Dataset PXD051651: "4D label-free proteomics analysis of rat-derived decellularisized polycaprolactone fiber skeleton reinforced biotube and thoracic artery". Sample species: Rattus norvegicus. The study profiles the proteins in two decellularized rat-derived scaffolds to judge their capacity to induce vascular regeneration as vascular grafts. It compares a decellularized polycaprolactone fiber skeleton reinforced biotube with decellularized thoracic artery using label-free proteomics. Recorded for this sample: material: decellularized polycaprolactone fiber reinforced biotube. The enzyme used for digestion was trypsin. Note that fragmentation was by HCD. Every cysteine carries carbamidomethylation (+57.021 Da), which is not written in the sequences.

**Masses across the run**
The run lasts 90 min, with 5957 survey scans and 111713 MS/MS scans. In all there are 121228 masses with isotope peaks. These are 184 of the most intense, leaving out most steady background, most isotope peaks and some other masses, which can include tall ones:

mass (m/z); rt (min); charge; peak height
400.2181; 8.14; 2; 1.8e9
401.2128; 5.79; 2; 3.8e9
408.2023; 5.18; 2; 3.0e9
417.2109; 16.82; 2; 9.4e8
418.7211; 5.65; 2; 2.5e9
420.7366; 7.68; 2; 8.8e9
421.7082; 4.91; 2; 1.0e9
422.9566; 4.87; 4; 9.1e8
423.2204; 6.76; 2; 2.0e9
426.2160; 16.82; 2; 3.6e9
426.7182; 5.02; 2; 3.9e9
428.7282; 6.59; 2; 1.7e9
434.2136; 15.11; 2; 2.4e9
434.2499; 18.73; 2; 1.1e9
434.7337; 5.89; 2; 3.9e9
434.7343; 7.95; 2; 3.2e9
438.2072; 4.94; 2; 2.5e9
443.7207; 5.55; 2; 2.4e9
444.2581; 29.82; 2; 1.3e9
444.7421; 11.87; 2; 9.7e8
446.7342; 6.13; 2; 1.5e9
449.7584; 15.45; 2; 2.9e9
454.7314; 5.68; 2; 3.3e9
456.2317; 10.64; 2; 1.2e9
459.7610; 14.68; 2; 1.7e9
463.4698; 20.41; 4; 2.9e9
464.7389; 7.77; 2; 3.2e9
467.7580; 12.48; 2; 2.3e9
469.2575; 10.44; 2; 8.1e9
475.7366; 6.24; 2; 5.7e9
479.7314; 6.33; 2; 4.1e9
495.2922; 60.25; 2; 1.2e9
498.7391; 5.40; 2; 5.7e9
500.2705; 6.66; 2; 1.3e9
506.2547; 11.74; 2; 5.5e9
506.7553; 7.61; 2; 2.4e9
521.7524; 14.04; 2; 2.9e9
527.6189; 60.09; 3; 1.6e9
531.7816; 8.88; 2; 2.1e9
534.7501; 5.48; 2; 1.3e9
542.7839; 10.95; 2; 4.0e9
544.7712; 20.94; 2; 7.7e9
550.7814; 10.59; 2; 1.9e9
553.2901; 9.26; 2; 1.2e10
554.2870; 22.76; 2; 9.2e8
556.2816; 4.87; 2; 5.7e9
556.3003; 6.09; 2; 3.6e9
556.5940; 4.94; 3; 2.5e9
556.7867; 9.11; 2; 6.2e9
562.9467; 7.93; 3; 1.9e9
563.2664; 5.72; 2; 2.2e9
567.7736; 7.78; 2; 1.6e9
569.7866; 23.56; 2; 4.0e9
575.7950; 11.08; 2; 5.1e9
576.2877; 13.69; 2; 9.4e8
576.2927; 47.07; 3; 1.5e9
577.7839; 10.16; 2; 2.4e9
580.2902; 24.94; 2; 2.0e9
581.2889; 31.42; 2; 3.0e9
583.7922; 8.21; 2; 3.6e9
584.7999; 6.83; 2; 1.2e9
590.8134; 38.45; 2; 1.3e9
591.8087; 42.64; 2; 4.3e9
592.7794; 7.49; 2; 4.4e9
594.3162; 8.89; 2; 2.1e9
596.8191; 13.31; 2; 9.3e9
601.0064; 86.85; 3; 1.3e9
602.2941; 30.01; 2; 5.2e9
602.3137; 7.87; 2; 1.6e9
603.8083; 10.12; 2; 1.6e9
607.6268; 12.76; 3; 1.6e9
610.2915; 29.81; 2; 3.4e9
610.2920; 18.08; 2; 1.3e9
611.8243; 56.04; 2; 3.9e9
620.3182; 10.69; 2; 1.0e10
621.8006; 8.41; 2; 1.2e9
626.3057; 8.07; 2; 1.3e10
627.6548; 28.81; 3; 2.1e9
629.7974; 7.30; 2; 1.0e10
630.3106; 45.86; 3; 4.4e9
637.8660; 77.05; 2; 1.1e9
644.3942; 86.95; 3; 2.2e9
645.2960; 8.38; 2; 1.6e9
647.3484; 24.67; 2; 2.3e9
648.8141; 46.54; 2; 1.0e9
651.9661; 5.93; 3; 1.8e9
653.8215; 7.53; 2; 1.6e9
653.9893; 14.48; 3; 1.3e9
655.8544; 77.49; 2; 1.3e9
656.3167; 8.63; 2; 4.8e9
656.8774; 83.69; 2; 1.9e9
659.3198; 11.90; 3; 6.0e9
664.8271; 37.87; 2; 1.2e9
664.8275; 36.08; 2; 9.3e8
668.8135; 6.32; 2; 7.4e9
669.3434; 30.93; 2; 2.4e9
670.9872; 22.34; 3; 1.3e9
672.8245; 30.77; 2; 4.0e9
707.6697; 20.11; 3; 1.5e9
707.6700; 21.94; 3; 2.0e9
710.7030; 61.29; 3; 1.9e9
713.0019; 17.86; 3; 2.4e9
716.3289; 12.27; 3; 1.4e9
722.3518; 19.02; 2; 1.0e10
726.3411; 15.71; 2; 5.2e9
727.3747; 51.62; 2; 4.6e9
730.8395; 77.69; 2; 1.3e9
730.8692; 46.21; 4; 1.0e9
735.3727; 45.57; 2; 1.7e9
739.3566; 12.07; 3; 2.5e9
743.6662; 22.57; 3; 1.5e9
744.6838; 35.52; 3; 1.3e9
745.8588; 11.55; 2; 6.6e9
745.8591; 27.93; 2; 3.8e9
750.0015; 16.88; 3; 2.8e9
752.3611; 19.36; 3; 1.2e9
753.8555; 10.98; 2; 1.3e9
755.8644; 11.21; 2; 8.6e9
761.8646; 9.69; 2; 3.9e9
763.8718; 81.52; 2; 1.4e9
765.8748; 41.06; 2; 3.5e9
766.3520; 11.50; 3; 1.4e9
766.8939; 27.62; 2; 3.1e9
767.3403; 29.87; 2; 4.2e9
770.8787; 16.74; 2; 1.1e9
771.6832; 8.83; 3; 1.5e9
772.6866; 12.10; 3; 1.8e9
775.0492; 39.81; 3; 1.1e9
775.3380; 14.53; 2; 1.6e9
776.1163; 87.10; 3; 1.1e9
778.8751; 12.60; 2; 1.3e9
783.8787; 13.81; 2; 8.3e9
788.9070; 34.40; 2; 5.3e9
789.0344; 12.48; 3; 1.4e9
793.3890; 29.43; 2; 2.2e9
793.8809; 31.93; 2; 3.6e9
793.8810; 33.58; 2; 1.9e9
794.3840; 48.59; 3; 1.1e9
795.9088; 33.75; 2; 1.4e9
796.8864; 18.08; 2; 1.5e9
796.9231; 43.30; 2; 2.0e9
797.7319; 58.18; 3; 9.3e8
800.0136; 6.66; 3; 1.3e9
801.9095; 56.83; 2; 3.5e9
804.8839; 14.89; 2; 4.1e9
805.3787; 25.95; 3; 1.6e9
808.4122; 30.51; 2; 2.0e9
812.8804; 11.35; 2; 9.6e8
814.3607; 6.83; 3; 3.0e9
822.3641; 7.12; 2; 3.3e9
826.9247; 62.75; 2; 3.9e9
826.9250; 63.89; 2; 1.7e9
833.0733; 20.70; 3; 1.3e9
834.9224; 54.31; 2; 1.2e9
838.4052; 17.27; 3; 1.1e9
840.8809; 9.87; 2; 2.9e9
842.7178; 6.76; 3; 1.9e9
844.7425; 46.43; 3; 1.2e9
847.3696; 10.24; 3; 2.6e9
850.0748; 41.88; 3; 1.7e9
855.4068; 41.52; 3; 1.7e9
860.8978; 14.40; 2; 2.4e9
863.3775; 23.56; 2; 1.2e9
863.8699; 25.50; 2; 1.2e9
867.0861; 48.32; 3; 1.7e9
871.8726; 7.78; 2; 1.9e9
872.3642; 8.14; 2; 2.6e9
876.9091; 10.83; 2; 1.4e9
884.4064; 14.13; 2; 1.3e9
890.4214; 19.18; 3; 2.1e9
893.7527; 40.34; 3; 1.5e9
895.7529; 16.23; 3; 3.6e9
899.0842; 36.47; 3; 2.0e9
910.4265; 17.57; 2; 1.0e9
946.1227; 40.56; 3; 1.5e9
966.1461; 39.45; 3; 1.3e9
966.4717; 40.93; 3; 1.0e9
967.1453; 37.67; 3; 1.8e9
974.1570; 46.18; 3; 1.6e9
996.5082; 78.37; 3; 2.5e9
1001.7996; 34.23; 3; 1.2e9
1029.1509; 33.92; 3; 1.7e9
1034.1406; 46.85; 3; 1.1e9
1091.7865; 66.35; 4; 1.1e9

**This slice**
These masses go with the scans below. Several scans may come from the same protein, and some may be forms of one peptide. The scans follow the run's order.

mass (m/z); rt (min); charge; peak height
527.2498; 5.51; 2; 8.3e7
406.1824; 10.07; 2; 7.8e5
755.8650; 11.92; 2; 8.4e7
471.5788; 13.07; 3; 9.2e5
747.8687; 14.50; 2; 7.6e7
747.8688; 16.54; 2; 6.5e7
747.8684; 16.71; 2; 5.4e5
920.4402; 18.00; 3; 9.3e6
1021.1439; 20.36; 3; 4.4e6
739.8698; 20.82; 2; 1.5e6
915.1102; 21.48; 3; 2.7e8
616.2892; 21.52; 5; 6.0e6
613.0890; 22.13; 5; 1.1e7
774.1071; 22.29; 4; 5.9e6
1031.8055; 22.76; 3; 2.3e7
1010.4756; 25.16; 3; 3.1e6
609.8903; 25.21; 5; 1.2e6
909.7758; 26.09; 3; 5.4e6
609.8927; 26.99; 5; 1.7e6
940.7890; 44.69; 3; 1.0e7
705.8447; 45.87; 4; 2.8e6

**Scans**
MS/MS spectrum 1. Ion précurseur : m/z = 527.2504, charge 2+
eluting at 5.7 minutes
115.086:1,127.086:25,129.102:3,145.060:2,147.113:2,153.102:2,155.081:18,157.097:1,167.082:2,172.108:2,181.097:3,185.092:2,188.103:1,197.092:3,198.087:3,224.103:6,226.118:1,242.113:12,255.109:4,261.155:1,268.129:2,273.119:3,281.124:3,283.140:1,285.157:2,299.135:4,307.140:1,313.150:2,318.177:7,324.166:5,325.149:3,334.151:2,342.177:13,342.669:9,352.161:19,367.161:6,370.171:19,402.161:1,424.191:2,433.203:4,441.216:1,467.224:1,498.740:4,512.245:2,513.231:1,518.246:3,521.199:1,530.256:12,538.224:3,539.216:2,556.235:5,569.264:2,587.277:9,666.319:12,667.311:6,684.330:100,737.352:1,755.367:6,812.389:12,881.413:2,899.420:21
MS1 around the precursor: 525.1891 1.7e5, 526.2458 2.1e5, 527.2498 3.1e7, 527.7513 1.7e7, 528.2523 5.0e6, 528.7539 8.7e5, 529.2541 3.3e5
Candidates:
- GPSGAPGPDGNK: 0.99
Protein: Collagen alpha-2(I) chain (Col1a2, P02466)
Interpreted peaks: 127.086 = a(2), 129.102 = y(1)-H2O, 145.060 = int. SG, 147.113 = y(1), 155.081 = b(2), 157.097 = int. PS-CO, 167.082 = int. PS-H2O, 185.092 = int. PS, 224.103 = b(3)-H2O, 226.118 = int. GAP, 242.113 = b(3), 261.155 = y(2), 281.124 = b(4)-H2O, 283.140 = int. GAPG, 299.135 = b(4), 313.150 = int. PSGA, 318.177 = y(3), 342.177 = a(5), 342.669 = y(7)(2+), 352.161 = b(5)-H2O, 367.161 = int. PGPD, 370.171 = b(5), 433.203 = y(4), 467.224 = b(6), 498.740 = y(11)(2+), 512.245 = y(5)-H2O, 513.231 = y(5)-NH3, 518.246 = p-H2O(2+), 530.256 = y(5), 538.224 = int. PGPDGN, 569.264 = y(6)-H2O, 587.277 = y(6), 666.319 = y(7)-H2O, 684.330 = y(7), 737.352 = y(8)-H2O, 755.367 = y(8), 812.389 = y(9), 881.413 = y(10)-H2O, 899.420 = y(10)

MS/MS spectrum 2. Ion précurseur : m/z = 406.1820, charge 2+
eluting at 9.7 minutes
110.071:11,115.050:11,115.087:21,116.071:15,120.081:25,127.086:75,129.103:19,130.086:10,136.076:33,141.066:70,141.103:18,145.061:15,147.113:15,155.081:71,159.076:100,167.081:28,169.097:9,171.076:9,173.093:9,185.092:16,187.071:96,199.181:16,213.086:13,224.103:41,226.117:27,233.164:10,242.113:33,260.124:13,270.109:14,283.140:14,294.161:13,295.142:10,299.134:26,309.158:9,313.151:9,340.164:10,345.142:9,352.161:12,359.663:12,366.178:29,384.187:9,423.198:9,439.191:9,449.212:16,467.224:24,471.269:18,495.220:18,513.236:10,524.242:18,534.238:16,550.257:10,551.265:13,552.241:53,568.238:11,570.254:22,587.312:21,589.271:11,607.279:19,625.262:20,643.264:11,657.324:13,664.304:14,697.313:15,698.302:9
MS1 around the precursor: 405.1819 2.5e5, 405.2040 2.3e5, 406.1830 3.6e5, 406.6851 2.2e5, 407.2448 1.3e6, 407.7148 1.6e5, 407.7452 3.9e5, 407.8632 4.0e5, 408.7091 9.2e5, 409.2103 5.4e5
Compared with scan 1, this peptide measures about 242.14 Da lighter. Recurring here: scan 1's b(2), b(3), b(4) and b(6). Shifted by that mass: that scan's y(6) to 345.142 (y(4) here), y(8) to 513.236 (y(6) here), y(9) to 570.254 (y(7) here).
Candidates:
- GPSGAPGPDG: 0.95
Protein: Collagen alpha-2(I) chain (Col1a2, P02466)
Interpreted peaks: 127.086 = a(2), 155.081 = b(2), 224.103 = b(3)-H2O, 226.117 = int. GAP, 242.113 = b(3), 270.109 = y(3)-H2O, 283.140 = int. GAPG, 299.134 = b(4), 313.151 = int. PSGA, 345.142 = y(4), 352.161 = b(5)-H2O, 449.212 = b(6)-H2O, 467.224 = b(6), 495.220 = y(6)-H2O, 513.236 = y(6), 524.242 = b(7), 552.241 = y(7)-H2O, 570.254 = y(7)

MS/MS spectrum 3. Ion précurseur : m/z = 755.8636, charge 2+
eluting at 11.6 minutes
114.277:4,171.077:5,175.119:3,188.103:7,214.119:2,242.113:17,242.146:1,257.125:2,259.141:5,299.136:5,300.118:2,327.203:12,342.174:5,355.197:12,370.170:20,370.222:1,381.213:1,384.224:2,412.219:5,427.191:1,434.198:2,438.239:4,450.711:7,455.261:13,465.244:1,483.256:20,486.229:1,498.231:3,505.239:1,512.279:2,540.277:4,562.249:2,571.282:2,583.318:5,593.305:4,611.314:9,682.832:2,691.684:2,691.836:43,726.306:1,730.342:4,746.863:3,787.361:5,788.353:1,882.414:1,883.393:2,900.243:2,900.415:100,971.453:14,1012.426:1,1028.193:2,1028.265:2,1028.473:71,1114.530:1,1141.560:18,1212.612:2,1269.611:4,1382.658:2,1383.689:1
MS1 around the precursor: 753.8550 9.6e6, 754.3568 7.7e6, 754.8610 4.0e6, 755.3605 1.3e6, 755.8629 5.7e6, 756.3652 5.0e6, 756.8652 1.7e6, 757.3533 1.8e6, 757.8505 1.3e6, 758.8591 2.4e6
Candidates:
- GAP(+15.99)GAIGAP(+15.99)GPAGASGDR: 0.90
Protein: Collagen alpha-2(I) chain (Col1a2, P02466)
Interpreted peaks: 171.077 = int. P(+15.99)G, 175.119 = y(1), 214.119 = a(3), 242.113 = b(3), 299.136 = b(4), 342.174 = a(5), 355.197 = int. P(+15.99)GAI, 370.170 = b(5), 412.219 = int. P(+15.99)GAIG, 434.198 = y(4), 450.711 = y(10)(2+), 455.261 = a(6), 465.244 = b(6)-H2O, 483.256 = b(6), 486.229 = y(11)(2+), 505.239 = y(5), 512.279 = a(7), 540.277 = b(7), 571.282 = y(13)(2+), 583.318 = a(8), 593.305 = b(8)-H2O, 611.314 = b(8), 682.832 = y(16)-H2O(2+), 691.836 = y(16)(2+), 730.342 = y(8), 746.863 = p-H2O(2+), 787.361 = y(9), 883.393 = y(10)-NH3, 900.415 = y(10), 971.453 = y(11), 1028.473 = y(12), 1141.560 = y(13), 1269.611 = y(15), 1382.658 = y(16)

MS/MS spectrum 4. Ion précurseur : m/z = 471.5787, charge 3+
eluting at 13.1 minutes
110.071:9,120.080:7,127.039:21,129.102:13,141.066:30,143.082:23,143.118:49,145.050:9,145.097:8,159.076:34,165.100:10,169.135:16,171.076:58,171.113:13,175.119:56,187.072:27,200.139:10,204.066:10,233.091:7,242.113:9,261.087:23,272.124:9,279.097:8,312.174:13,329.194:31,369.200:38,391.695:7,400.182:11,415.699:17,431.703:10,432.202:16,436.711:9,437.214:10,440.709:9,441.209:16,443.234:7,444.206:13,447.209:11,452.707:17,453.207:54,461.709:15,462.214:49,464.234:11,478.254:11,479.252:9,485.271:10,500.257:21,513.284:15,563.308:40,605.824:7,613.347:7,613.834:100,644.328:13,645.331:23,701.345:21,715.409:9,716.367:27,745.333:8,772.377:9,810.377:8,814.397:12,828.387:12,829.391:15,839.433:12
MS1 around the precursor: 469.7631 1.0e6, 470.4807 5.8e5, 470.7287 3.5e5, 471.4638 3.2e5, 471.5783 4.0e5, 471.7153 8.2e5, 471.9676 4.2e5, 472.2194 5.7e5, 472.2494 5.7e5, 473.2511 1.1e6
Candidates:
- GETGLRGEIGNPGR: 0.99
Protein: Collagen alpha-2(I) chain (Col1a2, P02466)
Interpreted peaks: 159.076 = a(2), 165.100 = y(3)(2+), 175.119 = y(1), 187.072 = b(2), 329.194 = y(3), 391.695 = b(8)-H2O(2+), 443.234 = y(4), 478.254 = y(9)(2+), 500.257 = y(5), 563.308 = y(11)(2+), 613.347 = y(6), 613.834 = y(12)(2+)

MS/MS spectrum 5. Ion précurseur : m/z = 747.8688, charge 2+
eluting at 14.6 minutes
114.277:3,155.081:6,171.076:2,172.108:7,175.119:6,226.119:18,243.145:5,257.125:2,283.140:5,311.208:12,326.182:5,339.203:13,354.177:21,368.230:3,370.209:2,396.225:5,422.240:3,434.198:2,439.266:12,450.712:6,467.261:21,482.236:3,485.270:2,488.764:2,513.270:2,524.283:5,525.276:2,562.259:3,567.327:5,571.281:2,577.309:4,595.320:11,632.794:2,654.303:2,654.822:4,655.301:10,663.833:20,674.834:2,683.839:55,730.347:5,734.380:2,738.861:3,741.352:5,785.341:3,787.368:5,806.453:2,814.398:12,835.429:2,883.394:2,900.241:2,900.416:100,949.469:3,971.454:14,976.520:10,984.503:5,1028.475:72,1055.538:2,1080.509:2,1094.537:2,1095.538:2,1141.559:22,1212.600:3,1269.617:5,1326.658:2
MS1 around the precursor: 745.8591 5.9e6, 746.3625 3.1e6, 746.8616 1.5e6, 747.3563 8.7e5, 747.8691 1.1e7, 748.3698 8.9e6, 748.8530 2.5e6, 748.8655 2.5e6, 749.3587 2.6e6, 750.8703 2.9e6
Compared with scan 3, this peptide measures about 15.99 Da lighter. Recurring here: scan 3's y(9), y(10), y(10)(2+), y(11), y(12), y(13), y(13)(2+) and y(15). Shifted by that mass: scan 3's b(3) to 226.119, b(4) to 283.140, b(5) to 354.177, b(6) to 467.261, b(7) to 524.283.
Candidates:
- GAPGAIGAP(+15.99)GPAGASGDR: 0.90
Protein: Collagen alpha-2(I) chain (Col1a2, P02466)
Interpreted peaks: 155.081 = int. PG, 171.076 = int. P(+15.99)G, 175.119 = y(1), 226.119 = b(3), 283.140 = b(4), 326.182 = a(5), 339.203 = int. PGAI, 354.177 = b(5), 396.225 = int. PGAIG, 434.198 = y(4), 439.266 = a(6), 450.712 = y(10)(2+), 467.261 = b(6), 524.283 = b(7), 562.259 = y(6), 567.327 = a(8), 571.281 = y(13)(2+), 577.309 = b(8)-H2O, 595.320 = b(8), 674.834 = y(16)-H2O(2+), 683.839 = y(16)(2+), 730.347 = y(8), 738.861 = p-H2O(2+), 787.368 = y(9), 883.394 = y(10)-NH3, 900.416 = y(10), 971.454 = y(11), 1028.475 = y(12), 1141.559 = y(13), 1212.600 = y(14), 1269.617 = y(15)

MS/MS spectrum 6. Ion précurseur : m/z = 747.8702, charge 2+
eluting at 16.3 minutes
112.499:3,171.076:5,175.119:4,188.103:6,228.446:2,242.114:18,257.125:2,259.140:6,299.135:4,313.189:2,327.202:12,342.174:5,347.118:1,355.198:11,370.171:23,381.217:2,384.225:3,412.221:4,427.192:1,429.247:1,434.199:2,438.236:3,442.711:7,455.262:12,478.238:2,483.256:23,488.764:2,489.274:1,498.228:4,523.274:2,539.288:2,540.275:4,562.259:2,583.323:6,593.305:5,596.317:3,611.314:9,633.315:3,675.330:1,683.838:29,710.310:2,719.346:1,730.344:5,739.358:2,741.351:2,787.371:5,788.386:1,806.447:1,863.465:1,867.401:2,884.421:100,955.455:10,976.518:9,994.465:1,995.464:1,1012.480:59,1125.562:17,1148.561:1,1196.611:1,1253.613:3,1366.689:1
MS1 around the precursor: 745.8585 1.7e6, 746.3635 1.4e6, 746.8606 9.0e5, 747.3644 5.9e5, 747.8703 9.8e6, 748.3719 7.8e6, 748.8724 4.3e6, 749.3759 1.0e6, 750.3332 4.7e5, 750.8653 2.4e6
Same precursor as scan 5, but 2 min later. A modification may sit on another residue here, which would move the fragments between the two sites. Recurring here: that scan's y(1), y(4), y(6), y(8), y(9) and y(16)(2+).
Candidates:
- GAP(+15.99)GAIGAPGPAGASGDR: 0.90
Protein: Collagen alpha-2(I) chain (Col1a2, P02466)
Interpreted peaks: 171.076 = int. P(+15.99)G, 175.119 = y(1), 242.114 = b(3), 299.135 = b(4), 313.189 = int. AIGA, 342.174 = a(5), 355.198 = int. P(+15.99)GAI, 370.171 = b(5), 412.221 = int. P(+15.99)GAIG, 434.199 = y(4), 442.711 = y(10)(2+), 455.262 = a(6), 478.238 = y(11)(2+), 483.256 = b(6), 498.228 = y(12)-NH3(2+), 540.275 = b(7), 562.259 = y(6), 583.323 = a(8), 593.305 = b(8)-H2O, 611.314 = b(8), 675.330 = y(16)-NH3(2+), 683.838 = y(16)(2+), 719.346 = y(17)(2+), 730.344 = y(8), 739.358 = p-NH3(2+), 787.371 = y(9), 867.401 = y(10)-NH3, 884.421 = y(10), 955.455 = y(11), 994.465 = y(12)-H2O, 995.464 = y(12)-NH3, 1012.480 = y(12), 1125.562 = y(13), 1148.561 = b(15), 1196.611 = y(14), 1253.613 = y(15), 1366.689 = y(16)

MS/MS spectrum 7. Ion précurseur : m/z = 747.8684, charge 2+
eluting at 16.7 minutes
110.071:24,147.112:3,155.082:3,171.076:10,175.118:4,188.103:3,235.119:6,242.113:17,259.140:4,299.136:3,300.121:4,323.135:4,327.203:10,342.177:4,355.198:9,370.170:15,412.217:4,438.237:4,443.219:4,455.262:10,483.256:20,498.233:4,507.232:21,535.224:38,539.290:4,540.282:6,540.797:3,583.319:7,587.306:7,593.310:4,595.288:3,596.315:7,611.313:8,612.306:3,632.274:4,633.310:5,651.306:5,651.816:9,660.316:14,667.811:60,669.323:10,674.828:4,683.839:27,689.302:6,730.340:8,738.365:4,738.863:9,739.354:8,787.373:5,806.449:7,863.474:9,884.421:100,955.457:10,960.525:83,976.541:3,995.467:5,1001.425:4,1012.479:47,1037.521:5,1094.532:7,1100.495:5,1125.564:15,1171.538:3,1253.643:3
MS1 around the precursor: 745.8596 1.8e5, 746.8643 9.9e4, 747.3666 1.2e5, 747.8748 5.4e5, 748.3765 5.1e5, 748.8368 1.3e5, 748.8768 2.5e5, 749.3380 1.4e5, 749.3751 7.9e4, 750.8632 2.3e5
Same precursor as scan 5, but 2 min later. A modification may sit on another residue here, which would move the fragments between the two sites. Shared peaks include scan 5's y(1), y(8), y(9) and y(16)(2+).
Candidates:
- GAP(+15.99)GAIGAPGPAGASGDR: 0.90
Protein: Collagen alpha-2(I) chain (Col1a2, P02466)
Interpreted peaks: 155.082 = int. PG, 171.076 = int. P(+15.99)G, 175.118 = y(1), 242.113 = b(3), 299.136 = b(4), 342.177 = a(5), 355.198 = int. P(+15.99)GAI, 370.170 = b(5), 412.217 = int. P(+15.99)GAIG, 455.262 = a(6), 483.256 = b(6), 498.233 = y(12)-NH3(2+), 540.282 = b(7), 583.319 = a(8), 593.310 = b(8)-H2O, 611.313 = b(8), 674.828 = y(16)-H2O(2+), 683.839 = y(16)(2+), 730.340 = y(8), 738.863 = p-H2O(2+), 739.354 = p-NH3(2+), 787.373 = y(9), 884.421 = y(10), 955.457 = y(11), 1012.479 = y(12), 1125.564 = y(13)

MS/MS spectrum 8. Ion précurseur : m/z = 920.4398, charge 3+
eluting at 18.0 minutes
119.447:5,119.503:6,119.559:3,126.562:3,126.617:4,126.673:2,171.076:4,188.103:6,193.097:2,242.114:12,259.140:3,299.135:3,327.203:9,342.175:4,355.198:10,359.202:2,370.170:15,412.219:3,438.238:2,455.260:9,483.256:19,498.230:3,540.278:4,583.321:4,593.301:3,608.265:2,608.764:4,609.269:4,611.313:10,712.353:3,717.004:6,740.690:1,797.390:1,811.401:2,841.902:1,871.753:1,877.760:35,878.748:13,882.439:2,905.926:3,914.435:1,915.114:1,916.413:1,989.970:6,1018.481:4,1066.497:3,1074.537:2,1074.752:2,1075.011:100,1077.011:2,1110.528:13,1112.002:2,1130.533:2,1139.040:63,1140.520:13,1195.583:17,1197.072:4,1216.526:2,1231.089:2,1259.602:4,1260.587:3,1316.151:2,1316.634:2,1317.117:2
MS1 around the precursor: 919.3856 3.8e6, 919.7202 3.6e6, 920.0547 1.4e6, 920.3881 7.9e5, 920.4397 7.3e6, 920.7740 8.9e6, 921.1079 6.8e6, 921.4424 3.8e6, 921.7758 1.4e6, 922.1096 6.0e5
Candidates:
- GAP(+15.99)GAIGAP(+15.99)GPAGASGDRGEAGAAGP(+15.99)SGPAGPR: 0.15
- GAP(+15.99)GAIGAP(+15.99)GPAGASGDRGEAGAAGPSGP(+15.99)AGPR: 0.15
- GAP(+15.99)GAIGAP(+15.99)GPAGASGDRGEAGAAGPSGPAGP(+15.99)R: 0.15
- something unlisted: 0.55
The peaks do not settle the modification site.
Protein: Collagen alpha-2(I) chain (Col1a2, P02466), if the peptide is right
Interpreted peaks (top candidate): 171.076 = int. P(+15.99)G, 242.114 = b(3), 299.135 = b(4), 342.175 = a(5), 355.198 = int. P(+15.99)GAI, 370.170 = b(5), 412.219 = int. P(+15.99)GAIG, 455.260 = a(6), 483.256 = b(6), 540.278 = b(7), 583.321 = a(8), 593.301 = b(8)-H2O, 611.313 = b(8), 712.353 = y(16)(2+), 811.401 = y(9), 841.902 = y(19)(2+), 877.760 = y(31)(3+), 882.439 = y(10), 905.926 = y(21)(2+), 914.435 = p-H2O(3+), 989.970 = y(23)(2+), 1018.481 = y(24)(2+), 1066.497 = y(25)-NH3(2+), 1075.011 = y(25)(2+), 1110.528 = y(26)(2+), 1130.533 = y(27)-NH3(2+), 1139.040 = y(27)(2+), 1195.583 = y(28)(2+), 1231.089 = y(29)(2+), 1259.602 = y(30)(2+), 1316.151 = y(31)(2+)

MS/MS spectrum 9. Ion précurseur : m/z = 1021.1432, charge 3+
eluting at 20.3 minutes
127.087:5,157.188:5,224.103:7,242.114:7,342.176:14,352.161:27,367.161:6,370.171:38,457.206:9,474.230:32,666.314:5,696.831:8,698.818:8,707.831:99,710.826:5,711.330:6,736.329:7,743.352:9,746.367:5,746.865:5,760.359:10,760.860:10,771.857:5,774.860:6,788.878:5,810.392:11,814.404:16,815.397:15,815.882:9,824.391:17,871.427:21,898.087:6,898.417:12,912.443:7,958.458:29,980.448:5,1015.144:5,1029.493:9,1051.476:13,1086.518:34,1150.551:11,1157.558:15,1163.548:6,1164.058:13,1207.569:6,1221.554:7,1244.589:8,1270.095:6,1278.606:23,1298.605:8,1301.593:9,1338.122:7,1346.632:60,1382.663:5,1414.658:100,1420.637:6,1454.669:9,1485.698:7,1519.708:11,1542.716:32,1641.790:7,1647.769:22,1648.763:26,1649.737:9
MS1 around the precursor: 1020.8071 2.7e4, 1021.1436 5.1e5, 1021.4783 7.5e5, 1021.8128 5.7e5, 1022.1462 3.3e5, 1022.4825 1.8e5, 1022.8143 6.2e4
Candidates:
- GPSGAPGPDGNKGEAGAVGAP(+15.99)GSAGASGP(+15.99)GGLP(+15.99)GER: 0.40
- something unlisted: 0.60
Protein: Collagen alpha-2(I) chain (Col1a2, P02466), if the peptide is right
Interpreted peaks: 127.087 = a(2), 224.103 = b(3)-H2O, 242.114 = b(3), 342.176 = y(7)-H2O(2+), 352.161 = b(5)-H2O, 367.161 = int. PGPD, 370.171 = b(5), 457.206 = y(4)-NH3, 474.230 = y(4), 698.818 = y(16)-H2O(2+), 707.831 = y(16)(2+), 710.826 = b(17)(2+), 711.330 = b(17)(2+) iso1, 736.329 = b(9), 743.352 = y(17)(2+), 760.359 = b(18)(2+), 760.860 = b(18)(2+) iso1, 771.857 = y(18)(2+), 788.878 = b(19)(2+), 814.404 = y(8), 815.397 = b(20)-H2O(2+), 815.882 = b(20)-NH3(2+), 824.391 = b(20)(2+), 871.427 = y(9), 912.443 = y(22)-NH3(2+), 958.458 = y(10), 1015.144 = p-H2O(3+), 1029.493 = y(11), 1086.518 = y(12), 1157.558 = y(13), 1163.548 = y(27)(2+), 1164.058 = y(27)(2+) iso1, 1221.554 = b(14), 1244.589 = y(14), 1301.593 = y(15), 1338.122 = y(31)-NH3(2+), 1346.632 = y(31)(2+), 1414.658 = y(16), 1420.637 = b(17), 1485.698 = y(17), 1519.708 = b(18), 1542.716 = y(18), 1641.790 = y(19), 1647.769 = b(20), 1648.763 = b(20) iso1

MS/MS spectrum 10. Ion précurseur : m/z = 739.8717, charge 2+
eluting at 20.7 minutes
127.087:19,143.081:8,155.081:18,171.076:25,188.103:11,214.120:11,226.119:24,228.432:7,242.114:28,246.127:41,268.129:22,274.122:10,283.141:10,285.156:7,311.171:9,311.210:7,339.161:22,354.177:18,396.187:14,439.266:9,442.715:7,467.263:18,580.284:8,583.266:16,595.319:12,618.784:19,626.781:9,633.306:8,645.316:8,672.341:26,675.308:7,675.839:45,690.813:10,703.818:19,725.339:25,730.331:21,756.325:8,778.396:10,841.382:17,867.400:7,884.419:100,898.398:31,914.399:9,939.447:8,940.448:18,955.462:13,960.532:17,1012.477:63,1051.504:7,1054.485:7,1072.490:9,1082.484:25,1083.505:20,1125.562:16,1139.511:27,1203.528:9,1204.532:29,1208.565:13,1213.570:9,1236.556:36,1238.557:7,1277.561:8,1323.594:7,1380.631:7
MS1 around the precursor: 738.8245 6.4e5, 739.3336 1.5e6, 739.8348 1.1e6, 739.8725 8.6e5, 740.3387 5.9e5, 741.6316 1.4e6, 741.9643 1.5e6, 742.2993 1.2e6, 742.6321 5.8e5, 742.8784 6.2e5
Against scan 7, this peptide measures about 15.99 Da lighter. The peaks in common include that scan's y(10), y(11), y(12) and y(13). Shifted by that mass: scan 7's b(3) to 226.119, b(4) to 283.141, b(5) to 354.177, b(6) to 467.263, b(8) to 595.319.
Candidates:
- GAPGAIGAPGPAGASGDR: 0.90
Protein: Collagen alpha-2(I) chain (Col1a2, P02466)
Interpreted peaks: 226.119 = b(3), 283.141 = b(4), 354.177 = b(5), 439.266 = a(6), 442.715 = y(10)(2+), 467.263 = b(6), 595.319 = b(8), 633.306 = y(7), 675.839 = y(16)(2+), 867.400 = y(10)-NH3, 884.419 = y(10), 955.462 = y(11), 1012.477 = y(12), 1125.562 = y(13)

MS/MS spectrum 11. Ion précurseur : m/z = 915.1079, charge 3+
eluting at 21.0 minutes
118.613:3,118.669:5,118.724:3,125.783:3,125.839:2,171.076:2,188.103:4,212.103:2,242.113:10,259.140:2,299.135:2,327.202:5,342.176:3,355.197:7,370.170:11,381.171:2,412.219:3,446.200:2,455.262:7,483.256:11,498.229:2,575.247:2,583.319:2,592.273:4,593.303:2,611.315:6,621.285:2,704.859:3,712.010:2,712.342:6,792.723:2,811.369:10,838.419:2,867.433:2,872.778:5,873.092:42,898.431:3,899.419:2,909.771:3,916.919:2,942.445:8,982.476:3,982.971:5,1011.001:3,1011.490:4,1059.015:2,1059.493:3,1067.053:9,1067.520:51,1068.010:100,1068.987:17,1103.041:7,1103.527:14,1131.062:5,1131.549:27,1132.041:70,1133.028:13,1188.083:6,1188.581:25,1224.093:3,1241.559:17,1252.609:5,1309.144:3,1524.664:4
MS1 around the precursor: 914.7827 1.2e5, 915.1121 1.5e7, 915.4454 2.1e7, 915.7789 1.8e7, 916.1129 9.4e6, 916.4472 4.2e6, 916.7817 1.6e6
Candidates: no confident match

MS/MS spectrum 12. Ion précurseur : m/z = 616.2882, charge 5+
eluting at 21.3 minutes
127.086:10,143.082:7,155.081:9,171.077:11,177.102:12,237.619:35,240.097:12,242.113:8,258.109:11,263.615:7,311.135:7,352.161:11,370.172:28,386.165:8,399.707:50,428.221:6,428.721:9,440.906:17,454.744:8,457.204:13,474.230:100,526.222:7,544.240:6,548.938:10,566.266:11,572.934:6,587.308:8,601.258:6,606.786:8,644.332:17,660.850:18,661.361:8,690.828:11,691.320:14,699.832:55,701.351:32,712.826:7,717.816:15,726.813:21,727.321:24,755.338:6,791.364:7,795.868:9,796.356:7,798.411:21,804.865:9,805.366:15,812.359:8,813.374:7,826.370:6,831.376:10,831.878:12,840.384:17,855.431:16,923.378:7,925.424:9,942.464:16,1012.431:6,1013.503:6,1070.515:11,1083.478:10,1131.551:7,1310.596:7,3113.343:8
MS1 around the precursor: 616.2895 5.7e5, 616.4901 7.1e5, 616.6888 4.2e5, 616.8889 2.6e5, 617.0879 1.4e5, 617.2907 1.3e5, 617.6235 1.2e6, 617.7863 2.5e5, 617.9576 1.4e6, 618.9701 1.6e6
Candidates:
- GPSGAP(+15.99)GP(+15.99)DGNKGEAGAVGAP(+15.99)GSAGASGPGGLP(+15.99)GER: 0.20
- GP(+15.99)SGAP(+15.99)GPDGNKGEAGAVGAP(+15.99)GSAGASGPGGLP(+15.99)GER: 0.05
- something unlisted: 0.75
The peaks do not settle the modification site.
Protein: Collagen alpha-2(I) chain (Col1a2, P02466), if the peptide is right
Interpreted peaks (top candidate): 127.086 = a(2), 143.082 = int. P(+15.99)G-CO, 155.081 = b(2), 171.077 = int. P(+15.99)G, 237.619 = y(4)(2+), 240.097 = int. GEA-H2O, 242.113 = b(3), 258.109 = int. GEA, 352.161 = b(5)-H2O, 370.172 = b(5), 386.165 = int. P(+15.99)GSAG, 399.707 = y(8)(2+), 428.221 = y(9)(2+), 457.204 = y(4)-NH3, 474.230 = y(4), 587.308 = y(5), 644.332 = y(6), 690.828 = y(16)-H2O(2+), 691.320 = y(16)-NH3(2+), 699.832 = y(16)(2+), 701.351 = y(7), 717.816 = b(17)-H2O(2+), 726.813 = b(17)(2+), 727.321 = b(17)(2+) iso1, 795.868 = b(19)-H2O(2+), 796.356 = b(19)-NH3(2+), 798.411 = y(8), 804.865 = b(19)(2+), 805.366 = b(19)(2+) iso1, 831.376 = b(20)-H2O(2+), 831.878 = b(20)-NH3(2+), 840.384 = b(20)(2+), 855.431 = y(9), 925.424 = b(22)(2+), 942.464 = y(10), 1013.503 = y(11), 1070.515 = y(12)

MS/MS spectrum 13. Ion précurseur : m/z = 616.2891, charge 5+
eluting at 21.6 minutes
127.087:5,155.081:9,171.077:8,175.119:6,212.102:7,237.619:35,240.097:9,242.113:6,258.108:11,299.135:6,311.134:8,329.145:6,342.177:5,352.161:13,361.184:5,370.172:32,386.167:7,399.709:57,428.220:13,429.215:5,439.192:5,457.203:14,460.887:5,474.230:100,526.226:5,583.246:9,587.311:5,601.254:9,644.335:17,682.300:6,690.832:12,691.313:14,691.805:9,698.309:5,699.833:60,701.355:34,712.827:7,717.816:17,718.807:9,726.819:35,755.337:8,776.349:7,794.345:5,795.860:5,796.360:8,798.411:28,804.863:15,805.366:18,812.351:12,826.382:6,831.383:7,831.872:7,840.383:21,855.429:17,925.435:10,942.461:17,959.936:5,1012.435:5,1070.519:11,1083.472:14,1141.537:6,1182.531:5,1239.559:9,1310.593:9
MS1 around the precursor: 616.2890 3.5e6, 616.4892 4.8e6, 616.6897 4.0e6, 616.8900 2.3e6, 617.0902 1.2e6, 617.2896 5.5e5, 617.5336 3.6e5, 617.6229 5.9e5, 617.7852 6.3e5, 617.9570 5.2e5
Compared with scan 1, this peptide measures about 2023.92 Da heavier. The peaks in common include scan 1's b(2), b(3), b(4) and b(5).
Candidates:
- GPSGAP(+15.99)GP(+15.99)DGNKGEAGAVGAP(+15.99)GSAGASGPGGLP(+15.99)GER: 0.60
- something unlisted: 0.40
Protein: Collagen alpha-2(I) chain (Col1a2, P02466), if the peptide is right
Interpreted peaks: 127.087 = a(2), 155.081 = b(2), 171.077 = int. P(+15.99)G, 175.119 = y(1), 212.102 = int. GPG, 237.619 = y(4)(2+), 240.097 = int. GEA-H2O, 242.113 = b(3), 258.108 = int. GEA, 299.135 = b(4), 329.145 = int. SGAP(+15.99), 342.177 = y(7)-H2O(2+), 352.161 = b(5)-H2O, 361.184 = y(3), 370.172 = b(5), 386.167 = int. P(+15.99)GSAG, 399.709 = y(8)(2+), 428.220 = y(9)(2+), 457.203 = y(4)-NH3, 474.230 = y(4), 587.311 = y(5), 644.335 = y(6), 682.300 = b(16)-H2O(2+), 690.832 = y(16)-H2O(2+), 699.833 = y(16)(2+), 701.355 = y(7), 717.816 = b(17)-H2O(2+), 726.819 = b(17)(2+), 776.349 = b(18)(2+), 795.860 = b(19)-H2O(2+), 796.360 = b(19)-NH3(2+), 798.411 = y(8), 804.863 = b(19)(2+), 805.366 = b(19)(2+) iso1, 831.383 = b(20)-H2O(2+), 831.872 = b(20)-NH3(2+), 840.383 = b(20)(2+), 855.429 = y(9), 942.461 = y(10), 959.936 = b(23)-H2O(2+), 1070.519 = y(12)

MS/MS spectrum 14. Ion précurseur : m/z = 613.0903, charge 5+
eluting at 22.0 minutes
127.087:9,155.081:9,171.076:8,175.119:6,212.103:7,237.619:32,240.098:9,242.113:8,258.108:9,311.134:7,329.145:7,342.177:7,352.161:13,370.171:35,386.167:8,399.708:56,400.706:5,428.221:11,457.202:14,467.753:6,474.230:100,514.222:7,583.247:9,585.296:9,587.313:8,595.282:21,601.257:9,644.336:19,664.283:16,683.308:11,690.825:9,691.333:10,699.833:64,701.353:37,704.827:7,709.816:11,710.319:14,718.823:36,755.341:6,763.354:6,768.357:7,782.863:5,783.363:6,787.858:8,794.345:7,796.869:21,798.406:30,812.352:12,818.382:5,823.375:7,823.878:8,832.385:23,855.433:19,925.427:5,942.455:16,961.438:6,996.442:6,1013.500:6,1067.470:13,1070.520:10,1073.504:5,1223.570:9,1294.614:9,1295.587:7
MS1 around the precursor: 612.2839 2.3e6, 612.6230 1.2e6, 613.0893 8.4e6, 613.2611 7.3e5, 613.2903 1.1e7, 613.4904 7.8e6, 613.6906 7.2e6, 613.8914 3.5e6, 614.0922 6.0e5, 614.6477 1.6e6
Against scan 1, this peptide measures about 2007.93 Da heavier. Shared peaks include that scan's b(2), b(3) and b(5).
Candidates:
- GPSGAP(+15.99)GPDGNKGEAGAVGAP(+15.99)GSAGASGPGGLP(+15.99)GER: 0.60
- something unlisted: 0.40
Protein: Collagen alpha-2(I) chain (Col1a2, P02466), if the peptide is right
Interpreted peaks: 127.087 = a(2), 155.081 = b(2), 171.076 = int. P(+15.99)G, 175.119 = y(1), 212.103 = int. GPG, 237.619 = y(4)(2+), 240.098 = int. GEA-H2O, 242.113 = b(3), 258.108 = int. GEA, 329.145 = int. SGAP(+15.99), 342.177 = y(7)-H2O(2+), 352.161 = b(5)-H2O, 370.171 = b(5), 386.167 = int. P(+15.99)GSAG, 399.708 = y(8)(2+), 428.221 = y(9)(2+), 457.202 = y(4)-NH3, 474.230 = y(4), 587.313 = y(5), 644.336 = y(6), 683.308 = b(16)(2+), 690.825 = y(16)-H2O(2+), 691.333 = y(16)-H2O(2+) iso1, 699.833 = y(16)(2+), 701.353 = y(7), 709.816 = b(17)-H2O(2+), 710.319 = b(17)-H2O(2+) iso1, 718.823 = b(17)(2+), 768.357 = b(18)(2+), 787.858 = b(19)-H2O(2+), 796.869 = b(19)(2+), 798.406 = y(8), 823.375 = b(20)-H2O(2+), 823.878 = b(20)-NH3(2+), 832.385 = b(20)(2+), 855.433 = y(9), 942.455 = y(10), 1013.500 = y(11), 1070.520 = y(12)

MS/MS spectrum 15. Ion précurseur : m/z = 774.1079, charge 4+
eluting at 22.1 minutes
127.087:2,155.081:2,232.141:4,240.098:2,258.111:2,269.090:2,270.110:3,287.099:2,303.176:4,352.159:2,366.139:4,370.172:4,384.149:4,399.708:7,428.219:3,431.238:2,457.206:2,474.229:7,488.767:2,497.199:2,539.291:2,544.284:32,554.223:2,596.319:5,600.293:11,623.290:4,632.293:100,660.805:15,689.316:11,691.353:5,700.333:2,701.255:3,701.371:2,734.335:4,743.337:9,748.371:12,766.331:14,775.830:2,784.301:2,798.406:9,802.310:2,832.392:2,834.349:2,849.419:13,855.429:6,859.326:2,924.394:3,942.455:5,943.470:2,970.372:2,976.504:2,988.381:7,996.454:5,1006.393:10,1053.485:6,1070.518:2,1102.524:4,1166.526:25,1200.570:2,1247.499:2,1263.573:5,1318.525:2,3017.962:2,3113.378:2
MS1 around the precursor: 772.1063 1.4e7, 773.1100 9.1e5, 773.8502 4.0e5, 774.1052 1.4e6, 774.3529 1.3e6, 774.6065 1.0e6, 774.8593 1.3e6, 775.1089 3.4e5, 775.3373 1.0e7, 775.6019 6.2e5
Candidates: unassigned

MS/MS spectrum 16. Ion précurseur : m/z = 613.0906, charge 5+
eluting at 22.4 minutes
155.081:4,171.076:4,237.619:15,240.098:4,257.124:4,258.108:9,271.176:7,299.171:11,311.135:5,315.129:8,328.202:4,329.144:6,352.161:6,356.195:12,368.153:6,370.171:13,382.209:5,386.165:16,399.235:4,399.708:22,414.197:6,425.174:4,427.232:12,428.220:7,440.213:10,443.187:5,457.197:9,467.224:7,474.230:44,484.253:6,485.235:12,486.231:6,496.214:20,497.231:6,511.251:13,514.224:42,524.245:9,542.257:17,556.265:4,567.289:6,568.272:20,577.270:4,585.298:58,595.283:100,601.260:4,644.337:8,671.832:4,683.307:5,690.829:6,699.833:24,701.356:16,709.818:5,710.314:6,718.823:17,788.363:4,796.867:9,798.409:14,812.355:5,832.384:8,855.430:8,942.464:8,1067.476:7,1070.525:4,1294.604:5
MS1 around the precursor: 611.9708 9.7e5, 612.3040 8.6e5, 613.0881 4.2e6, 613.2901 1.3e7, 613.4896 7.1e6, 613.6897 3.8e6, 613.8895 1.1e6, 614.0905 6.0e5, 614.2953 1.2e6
Candidates:
- GPSGAP(+15.99)GPDGNKGEAGAVGAP(+15.99)GSAGASGPGGLP(+15.99)GER: 0.15
- GPSGAPGP(+15.99)DGNKGEAGAVGAP(+15.99)GSAGASGPGGLP(+15.99)GER: 0.10
- GP(+15.99)SGAPGPDGNKGEAGAVGAP(+15.99)GSAGASGPGGLP(+15.99)GER: 0.10
- something unlisted: 0.65
The peaks do not settle the modification site.
Protein: Collagen alpha-2(I) chain (Col1a2, P02466), if the peptide is right
Interpreted peaks (top candidate): 155.081 = b(2), 237.619 = y(4)(2+), 240.098 = int. GEA-H2O, 258.108 = int. GEA, 299.171 = int. AGAV, 315.129 = int. GEAG, 329.144 = int. SGAP(+15.99), 352.161 = b(5)-H2O, 370.171 = b(5), 386.165 = int. P(+15.99)GSAG, 399.708 = y(8)(2+), 428.220 = y(9)(2+), 474.230 = y(4), 644.337 = y(6), 683.307 = b(16)(2+), 690.829 = y(16)-H2O(2+), 699.833 = y(16)(2+), 701.356 = y(7), 709.818 = b(17)-H2O(2+), 710.314 = b(17)-NH3(2+), 718.823 = b(17)(2+), 796.867 = b(19)(2+), 798.409 = y(8), 832.384 = b(20)(2+), 855.430 = y(9), 942.464 = y(10), 1070.525 = y(12), 1294.604 = b(32)(2+)

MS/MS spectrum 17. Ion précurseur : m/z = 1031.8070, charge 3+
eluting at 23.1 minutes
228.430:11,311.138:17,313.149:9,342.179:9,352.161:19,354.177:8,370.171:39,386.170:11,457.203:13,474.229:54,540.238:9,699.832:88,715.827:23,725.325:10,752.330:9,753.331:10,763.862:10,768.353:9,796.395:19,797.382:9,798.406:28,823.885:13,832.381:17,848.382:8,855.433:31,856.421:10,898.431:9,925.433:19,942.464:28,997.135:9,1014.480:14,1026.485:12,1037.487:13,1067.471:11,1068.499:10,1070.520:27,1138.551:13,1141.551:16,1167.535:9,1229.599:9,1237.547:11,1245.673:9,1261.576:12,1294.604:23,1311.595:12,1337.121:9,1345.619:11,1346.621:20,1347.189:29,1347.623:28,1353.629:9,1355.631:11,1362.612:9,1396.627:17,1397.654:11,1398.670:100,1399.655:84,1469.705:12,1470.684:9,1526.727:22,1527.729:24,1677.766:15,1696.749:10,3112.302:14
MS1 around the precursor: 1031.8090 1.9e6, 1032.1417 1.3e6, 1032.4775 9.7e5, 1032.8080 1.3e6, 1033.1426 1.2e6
Candidates: unknown

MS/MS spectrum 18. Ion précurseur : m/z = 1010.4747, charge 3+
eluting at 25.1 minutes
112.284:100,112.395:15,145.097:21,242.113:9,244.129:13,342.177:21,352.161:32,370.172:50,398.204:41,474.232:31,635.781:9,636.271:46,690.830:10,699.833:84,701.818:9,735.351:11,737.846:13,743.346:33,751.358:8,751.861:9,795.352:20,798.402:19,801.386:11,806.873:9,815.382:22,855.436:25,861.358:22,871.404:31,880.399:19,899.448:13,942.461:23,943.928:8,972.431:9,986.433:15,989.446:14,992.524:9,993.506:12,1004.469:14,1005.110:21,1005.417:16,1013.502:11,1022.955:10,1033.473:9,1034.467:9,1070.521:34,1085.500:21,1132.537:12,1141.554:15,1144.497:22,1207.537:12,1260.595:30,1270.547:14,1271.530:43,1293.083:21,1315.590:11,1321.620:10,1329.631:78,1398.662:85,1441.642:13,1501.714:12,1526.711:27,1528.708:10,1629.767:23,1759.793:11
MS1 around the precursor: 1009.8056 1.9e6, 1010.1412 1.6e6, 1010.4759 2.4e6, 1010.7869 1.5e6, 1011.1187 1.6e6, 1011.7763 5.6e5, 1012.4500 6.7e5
Candidates:
- GPSGAPGPDGNKGEAGAVGAPGSAGASGPGGLP(+15.99)GER: 0.35
- something unlisted: 0.65
Protein: Collagen alpha-2(I) chain (Col1a2, P02466), if the peptide is right
Interpreted peaks: 242.113 = b(3), 342.177 = y(7)-H2O(2+), 352.161 = b(5)-H2O, 370.172 = b(5), 474.232 = y(4), 701.818 = b(17)-H2O(2+), 751.358 = b(18)-H2O(2+), 751.861 = b(18)-H2O(2+) iso1, 798.402 = y(8), 815.382 = b(20)-H2O(2+), 855.436 = y(9), 942.461 = y(10), 1004.469 = p-H2O(3+), 1013.502 = y(11), 1070.521 = y(12), 1141.554 = y(13), 1321.620 = y(31)-H2O(2+), 1501.714 = b(18)-H2O, 1629.767 = b(20)-H2O

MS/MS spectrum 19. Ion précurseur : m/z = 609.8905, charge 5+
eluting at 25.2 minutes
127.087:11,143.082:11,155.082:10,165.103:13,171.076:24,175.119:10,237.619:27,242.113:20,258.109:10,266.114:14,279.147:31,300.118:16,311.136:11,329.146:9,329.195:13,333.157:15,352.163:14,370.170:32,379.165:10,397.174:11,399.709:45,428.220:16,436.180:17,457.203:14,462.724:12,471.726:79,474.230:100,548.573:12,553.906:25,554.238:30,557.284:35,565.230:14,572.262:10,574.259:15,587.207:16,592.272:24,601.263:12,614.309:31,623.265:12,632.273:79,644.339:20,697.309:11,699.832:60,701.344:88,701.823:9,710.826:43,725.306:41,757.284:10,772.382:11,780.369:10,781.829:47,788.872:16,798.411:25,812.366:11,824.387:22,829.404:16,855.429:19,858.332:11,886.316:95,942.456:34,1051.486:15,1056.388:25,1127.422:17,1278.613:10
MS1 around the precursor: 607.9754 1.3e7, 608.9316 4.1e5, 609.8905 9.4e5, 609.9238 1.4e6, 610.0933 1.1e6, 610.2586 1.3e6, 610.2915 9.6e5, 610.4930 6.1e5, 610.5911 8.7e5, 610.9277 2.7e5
Candidates:
- GPSGAPGPDGNKGEAGAVGAP(+15.99)GSAGASGPGGLP(+15.99)GER: 0.35
- something unlisted: 0.65
Protein: Collagen alpha-2(I) chain (Col1a2, P02466), if the peptide is right
Interpreted peaks: 127.087 = a(2), 143.082 = int. P(+15.99)G-CO, 155.082 = b(2), 171.076 = int. P(+15.99)G, 175.119 = y(1), 237.619 = y(4)(2+), 242.113 = b(3), 258.109 = int. GEA, 300.118 = int. P(+15.99)GE, 329.146 = int. EAGA, 352.163 = b(5)-H2O, 370.170 = b(5), 399.709 = y(8)(2+), 428.220 = y(9)(2+), 457.203 = y(4)-NH3, 462.724 = y(10)-H2O(2+), 474.230 = y(4), 644.339 = y(6), 699.832 = y(16)(2+), 701.823 = b(17)-H2O(2+), 710.826 = b(17)(2+), 788.872 = b(19)(2+), 798.411 = y(8), 824.387 = b(20)(2+), 855.429 = y(9), 942.456 = y(10)

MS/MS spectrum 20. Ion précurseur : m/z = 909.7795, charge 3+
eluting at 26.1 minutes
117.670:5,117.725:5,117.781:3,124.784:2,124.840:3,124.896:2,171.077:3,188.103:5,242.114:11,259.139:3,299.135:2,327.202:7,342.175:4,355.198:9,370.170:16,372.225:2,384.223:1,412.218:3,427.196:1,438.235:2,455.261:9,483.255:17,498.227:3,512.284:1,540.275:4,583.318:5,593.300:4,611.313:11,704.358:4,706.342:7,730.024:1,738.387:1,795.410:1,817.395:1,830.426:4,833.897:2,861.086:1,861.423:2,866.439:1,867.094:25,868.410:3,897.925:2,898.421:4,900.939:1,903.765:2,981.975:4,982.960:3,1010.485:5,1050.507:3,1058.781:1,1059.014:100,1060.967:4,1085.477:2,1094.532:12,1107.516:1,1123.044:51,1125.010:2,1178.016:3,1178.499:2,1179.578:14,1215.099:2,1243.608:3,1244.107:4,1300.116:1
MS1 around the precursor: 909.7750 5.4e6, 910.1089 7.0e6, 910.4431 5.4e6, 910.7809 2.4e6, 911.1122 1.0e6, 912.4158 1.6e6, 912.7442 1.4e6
Candidates:
- GAP(+15.99)GAIGAPGPAGASGDRGEAGAAGPSGPAGPR: 0.40
- something unlisted: 0.60
Protein: Collagen alpha-2(I) chain (Col1a2, P02466), if the peptide is right
Interpreted peaks: 171.077 = int. P(+15.99)G, 242.114 = b(3), 299.135 = b(4), 342.175 = a(5), 355.198 = int. P(+15.99)GAI, 370.170 = b(5), 412.218 = int. P(+15.99)GAIG, 455.261 = a(6), 483.255 = b(6), 512.284 = a(7), 540.275 = b(7), 583.318 = a(8), 593.300 = b(8)-H2O, 611.313 = b(8), 704.358 = y(16)(2+), 738.387 = y(8), 795.410 = y(9), 833.897 = y(19)(2+), 866.439 = y(10), 867.094 = y(31)(3+), 897.925 = y(21)(2+), 903.765 = p-H2O(3+), 981.975 = y(23)(2+), 1010.485 = y(24)(2+), 1050.507 = y(25)-NH3(2+), 1059.014 = y(25)(2+), 1094.532 = y(26)(2+), 1107.516 = b(28)-NH3(2+), 1123.044 = y(27)(2+), 1179.578 = y(28)(2+), 1215.099 = y(29)(2+), 1243.608 = y(30)(2+), 1244.107 = y(30)(2+) iso1

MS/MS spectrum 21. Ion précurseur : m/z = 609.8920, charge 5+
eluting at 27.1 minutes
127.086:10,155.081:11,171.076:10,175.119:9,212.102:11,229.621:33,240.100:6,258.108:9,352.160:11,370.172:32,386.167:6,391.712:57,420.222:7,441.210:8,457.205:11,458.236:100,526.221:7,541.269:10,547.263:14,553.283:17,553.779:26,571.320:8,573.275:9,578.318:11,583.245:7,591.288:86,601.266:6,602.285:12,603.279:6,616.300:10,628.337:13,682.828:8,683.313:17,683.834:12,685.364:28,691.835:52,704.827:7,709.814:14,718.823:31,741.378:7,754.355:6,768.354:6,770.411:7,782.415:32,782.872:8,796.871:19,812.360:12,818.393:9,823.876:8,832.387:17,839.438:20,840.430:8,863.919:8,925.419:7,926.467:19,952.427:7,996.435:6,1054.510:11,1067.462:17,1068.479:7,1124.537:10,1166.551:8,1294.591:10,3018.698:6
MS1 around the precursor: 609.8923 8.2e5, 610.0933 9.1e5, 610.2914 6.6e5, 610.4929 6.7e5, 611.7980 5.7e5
Candidates:
- GPSGAP(+15.99)GPDGNKGEAGAVGAP(+15.99)GSAGASGPGGLPGER: 0.25
- something unlisted: 0.75
Protein: Collagen alpha-2(I) chain (Col1a2, P02466), if the peptide is right
Interpreted peaks: 127.086 = a(2), 155.081 = b(2), 171.076 = int. P(+15.99)G, 175.119 = y(1), 212.102 = int. GPG, 229.621 = y(4)(2+), 240.100 = int. GEA-H2O, 258.108 = int. GEA, 352.160 = b(5)-H2O, 370.172 = b(5), 386.167 = int. P(+15.99)GSAG, 391.712 = y(8)(2+), 420.222 = y(9)(2+), 441.210 = y(4)-NH3, 457.205 = int. P(+15.99)GSAGA, 458.236 = y(4), 571.320 = y(5), 628.337 = y(6), 682.828 = y(16)-H2O(2+), 685.364 = y(7), 691.835 = y(16)(2+), 709.814 = b(17)-H2O(2+), 718.823 = b(17)(2+), 768.354 = b(18)(2+), 782.415 = y(8), 796.871 = b(19)(2+), 823.876 = b(20)-NH3(2+), 832.387 = b(20)(2+), 839.438 = y(9), 926.467 = y(10), 952.427 = b(23)-NH3(2+), 1294.591 = b(32)(2+)

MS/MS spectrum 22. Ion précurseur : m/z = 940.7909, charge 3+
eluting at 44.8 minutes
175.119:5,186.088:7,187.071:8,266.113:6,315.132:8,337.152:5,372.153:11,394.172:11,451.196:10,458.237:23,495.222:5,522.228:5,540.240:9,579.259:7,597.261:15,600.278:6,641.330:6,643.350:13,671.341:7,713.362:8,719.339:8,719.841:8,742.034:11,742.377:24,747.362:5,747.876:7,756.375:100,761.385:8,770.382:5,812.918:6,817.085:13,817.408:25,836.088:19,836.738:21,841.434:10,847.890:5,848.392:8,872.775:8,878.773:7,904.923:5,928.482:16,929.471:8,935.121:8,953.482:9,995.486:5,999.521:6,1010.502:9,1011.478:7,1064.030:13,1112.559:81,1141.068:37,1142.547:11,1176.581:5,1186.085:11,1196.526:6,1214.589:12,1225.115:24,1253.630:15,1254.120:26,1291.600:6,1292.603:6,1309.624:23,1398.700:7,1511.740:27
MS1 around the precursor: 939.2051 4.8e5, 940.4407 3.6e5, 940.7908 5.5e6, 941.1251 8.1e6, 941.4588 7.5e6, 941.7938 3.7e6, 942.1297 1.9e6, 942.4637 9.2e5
Candidates:
- GEQGPAGPP(+15.99)GFQGLP(+15.99)GPSGTAGEVGKPGER: 0.65
- something unlisted: 0.35
Protein: Collagen alpha-2(I) chain (Col1a2, P02466), if the peptide is right
Interpreted peaks: 175.119 = y(1), 186.088 = int. QG, 187.071 = b(2), 315.132 = b(3), 372.153 = b(4), 451.196 = b(5)-H2O, 458.237 = y(4), 522.228 = b(6)-H2O, 540.240 = b(6), 579.259 = b(7)-H2O, 597.261 = b(7), 600.278 = int. PP(+15.99)GFQG, 643.350 = y(6), 671.341 = y(14)(2+), 747.362 = y(16)-H2O(2+), 747.876 = y(16)-NH3(2+), 756.375 = y(16)(2+), 812.918 = y(17)(2+), 836.088 = y(27)(3+), 841.434 = y(18)(2+), 878.773 = y(28)(3+), 928.482 = y(9), 935.121 = p-NH3(3+), 999.521 = y(10), 1064.030 = y(22)(2+), 1112.559 = y(23)(2+), 1141.068 = y(24)(2+), 1176.581 = y(25)(2+), 1196.526 = b(13), 1225.115 = y(26)(2+), 1253.630 = y(27)(2+), 1291.600 = b(14)-H2O, 1292.603 = b(14)-NH3, 1309.624 = b(14), 1398.700 = y(15), 1511.740 = y(16)

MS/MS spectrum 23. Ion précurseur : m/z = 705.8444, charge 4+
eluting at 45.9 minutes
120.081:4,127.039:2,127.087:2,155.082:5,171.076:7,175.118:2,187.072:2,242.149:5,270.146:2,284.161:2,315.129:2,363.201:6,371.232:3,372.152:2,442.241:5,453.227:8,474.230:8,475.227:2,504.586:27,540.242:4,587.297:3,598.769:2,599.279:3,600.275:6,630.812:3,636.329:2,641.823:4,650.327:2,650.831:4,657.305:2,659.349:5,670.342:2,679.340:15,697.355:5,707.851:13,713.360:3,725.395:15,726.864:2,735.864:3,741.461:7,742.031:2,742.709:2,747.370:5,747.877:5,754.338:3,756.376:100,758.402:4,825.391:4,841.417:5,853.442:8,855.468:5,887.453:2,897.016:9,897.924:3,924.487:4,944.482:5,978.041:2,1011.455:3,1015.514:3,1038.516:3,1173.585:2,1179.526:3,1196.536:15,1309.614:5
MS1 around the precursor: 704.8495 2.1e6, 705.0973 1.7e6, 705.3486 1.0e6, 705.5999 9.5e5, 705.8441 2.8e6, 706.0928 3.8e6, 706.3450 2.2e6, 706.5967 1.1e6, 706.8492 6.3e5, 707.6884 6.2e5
Candidates:
- GEQGPAGPP(+15.99)GFQGLPGPSGTAGEVGKP(+15.99)GER: 0.65
- something unlisted: 0.35
Protein: Collagen alpha-2(I) chain (Col1a2, P02466), if the peptide is right
Interpreted peaks: 120.081 = immonium F, 127.087 = int. GP-CO, 155.082 = int. GP, 171.076 = int. P(+15.99)G, 175.118 = y(1), 187.072 = b(2), 242.149 = int. KP(+15.99), 315.129 = b(3), 372.152 = b(4), 453.227 = y(14)(3+), 474.230 = y(4), 504.586 = y(16)(3+), 540.242 = b(6), 587.297 = y(12)(2+), 600.275 = int. PP(+15.99)GFQG, 630.812 = y(13)(2+), 659.349 = y(6), 670.342 = y(14)-H2O(2+), 679.340 = y(14)(2+), 707.851 = y(15)(2+), 742.031 = y(23)(3+), 747.370 = y(16)-H2O(2+), 747.877 = y(16)-H2O(2+) iso1, 756.376 = y(16)(2+), 758.402 = y(7), 841.417 = y(18)(2+), 887.453 = y(8), 944.482 = y(9), 1011.455 = b(11), 1015.514 = y(10), 1173.585 = y(12), 1196.536 = b(13), 1309.614 = b(14)

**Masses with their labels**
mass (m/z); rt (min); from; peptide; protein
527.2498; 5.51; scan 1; GPSGAPGPDGNK; Col1a2
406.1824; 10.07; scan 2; GPSGAPGPDG; Col1a2
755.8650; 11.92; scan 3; GAP(+15.99)GAIGAP(+15.99)GPAGASGDR; Col1a2
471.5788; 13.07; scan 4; GETGLRGEIGNPGR; Col1a2
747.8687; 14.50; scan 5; GAPGAIGAP(+15.99)GPAGASGDR; Col1a2
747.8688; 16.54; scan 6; GAP(+15.99)GAIGAPGPAGASGDR; Col1a2
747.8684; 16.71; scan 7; GAP(+15.99)GAIGAPGPAGASGDR; Col1a2
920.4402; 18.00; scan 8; GAP(+15.99)GAIGAP(+15.99)GPAGASGDRGEAGAAGP(+15.99)SGPAGPR (only a guess); Col1a2, if the peptide is right
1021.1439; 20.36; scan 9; GPSGAPGPDGNKGEAGAVGAP(+15.99)GSAGASGP(+15.99)GGLP(+15.99)GER (only a guess); Col1a2, if the peptide is right
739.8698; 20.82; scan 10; GAPGAIGAPGPAGASGDR; Col1a2
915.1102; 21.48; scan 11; unlabelled; -
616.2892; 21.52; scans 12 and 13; GPSGAP(+15.99)GP(+15.99)DGNKGEAGAVGAP(+15.99)GSAGASGPGGLP(+15.99)GER (uncertain); Col1a2, if the peptide is right
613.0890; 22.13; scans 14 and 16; GPSGAP(+15.99)GPDGNKGEAGAVGAP(+15.99)GSAGASGPGGLP(+15.99)GER (uncertain); Col1a2, if the peptide is right
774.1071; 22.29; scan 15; unlabelled; -
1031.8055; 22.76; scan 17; unlabelled; -
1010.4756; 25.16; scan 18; GPSGAPGPDGNKGEAGAVGAPGSAGASGPGGLP(+15.99)GER (only a guess); Col1a2, if the peptide is right
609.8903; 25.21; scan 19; GPSGAPGPDGNKGEAGAVGAP(+15.99)GSAGASGPGGLP(+15.99)GER (only a guess); Col1a2, if the peptide is right
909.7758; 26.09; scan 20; GAP(+15.99)GAIGAPGPAGASGDRGEAGAAGPSGPAGPR (only a guess); Col1a2, if the peptide is right
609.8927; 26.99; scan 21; GPSGAP(+15.99)GPDGNKGEAGAVGAP(+15.99)GSAGASGPGGLPGER (only a guess); Col1a2, if the peptide is right
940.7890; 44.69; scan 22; GEQGPAGPP(+15.99)GFQGLP(+15.99)GPSGTAGEVGKPGER (uncertain); Col1a2, if the peptide is right
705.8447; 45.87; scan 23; GEQGPAGPP(+15.99)GFQGLPGPSGTAGEVGKP(+15.99)GER (uncertain); Col1a2, if the peptide is right

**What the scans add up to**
- Scans 1, 2, 3, 4, 5, 6, 7 and 10: 4 peptides of Collagen alpha-2(I) chain (Col1a2, P02466). These scans cover residues 616-627, 664-677 and 682-699 of its 1372 residues. Scans 8, 9, 12, 13, 14, 16, 18, 19, 20, 21, 22 and 23 may belong here too.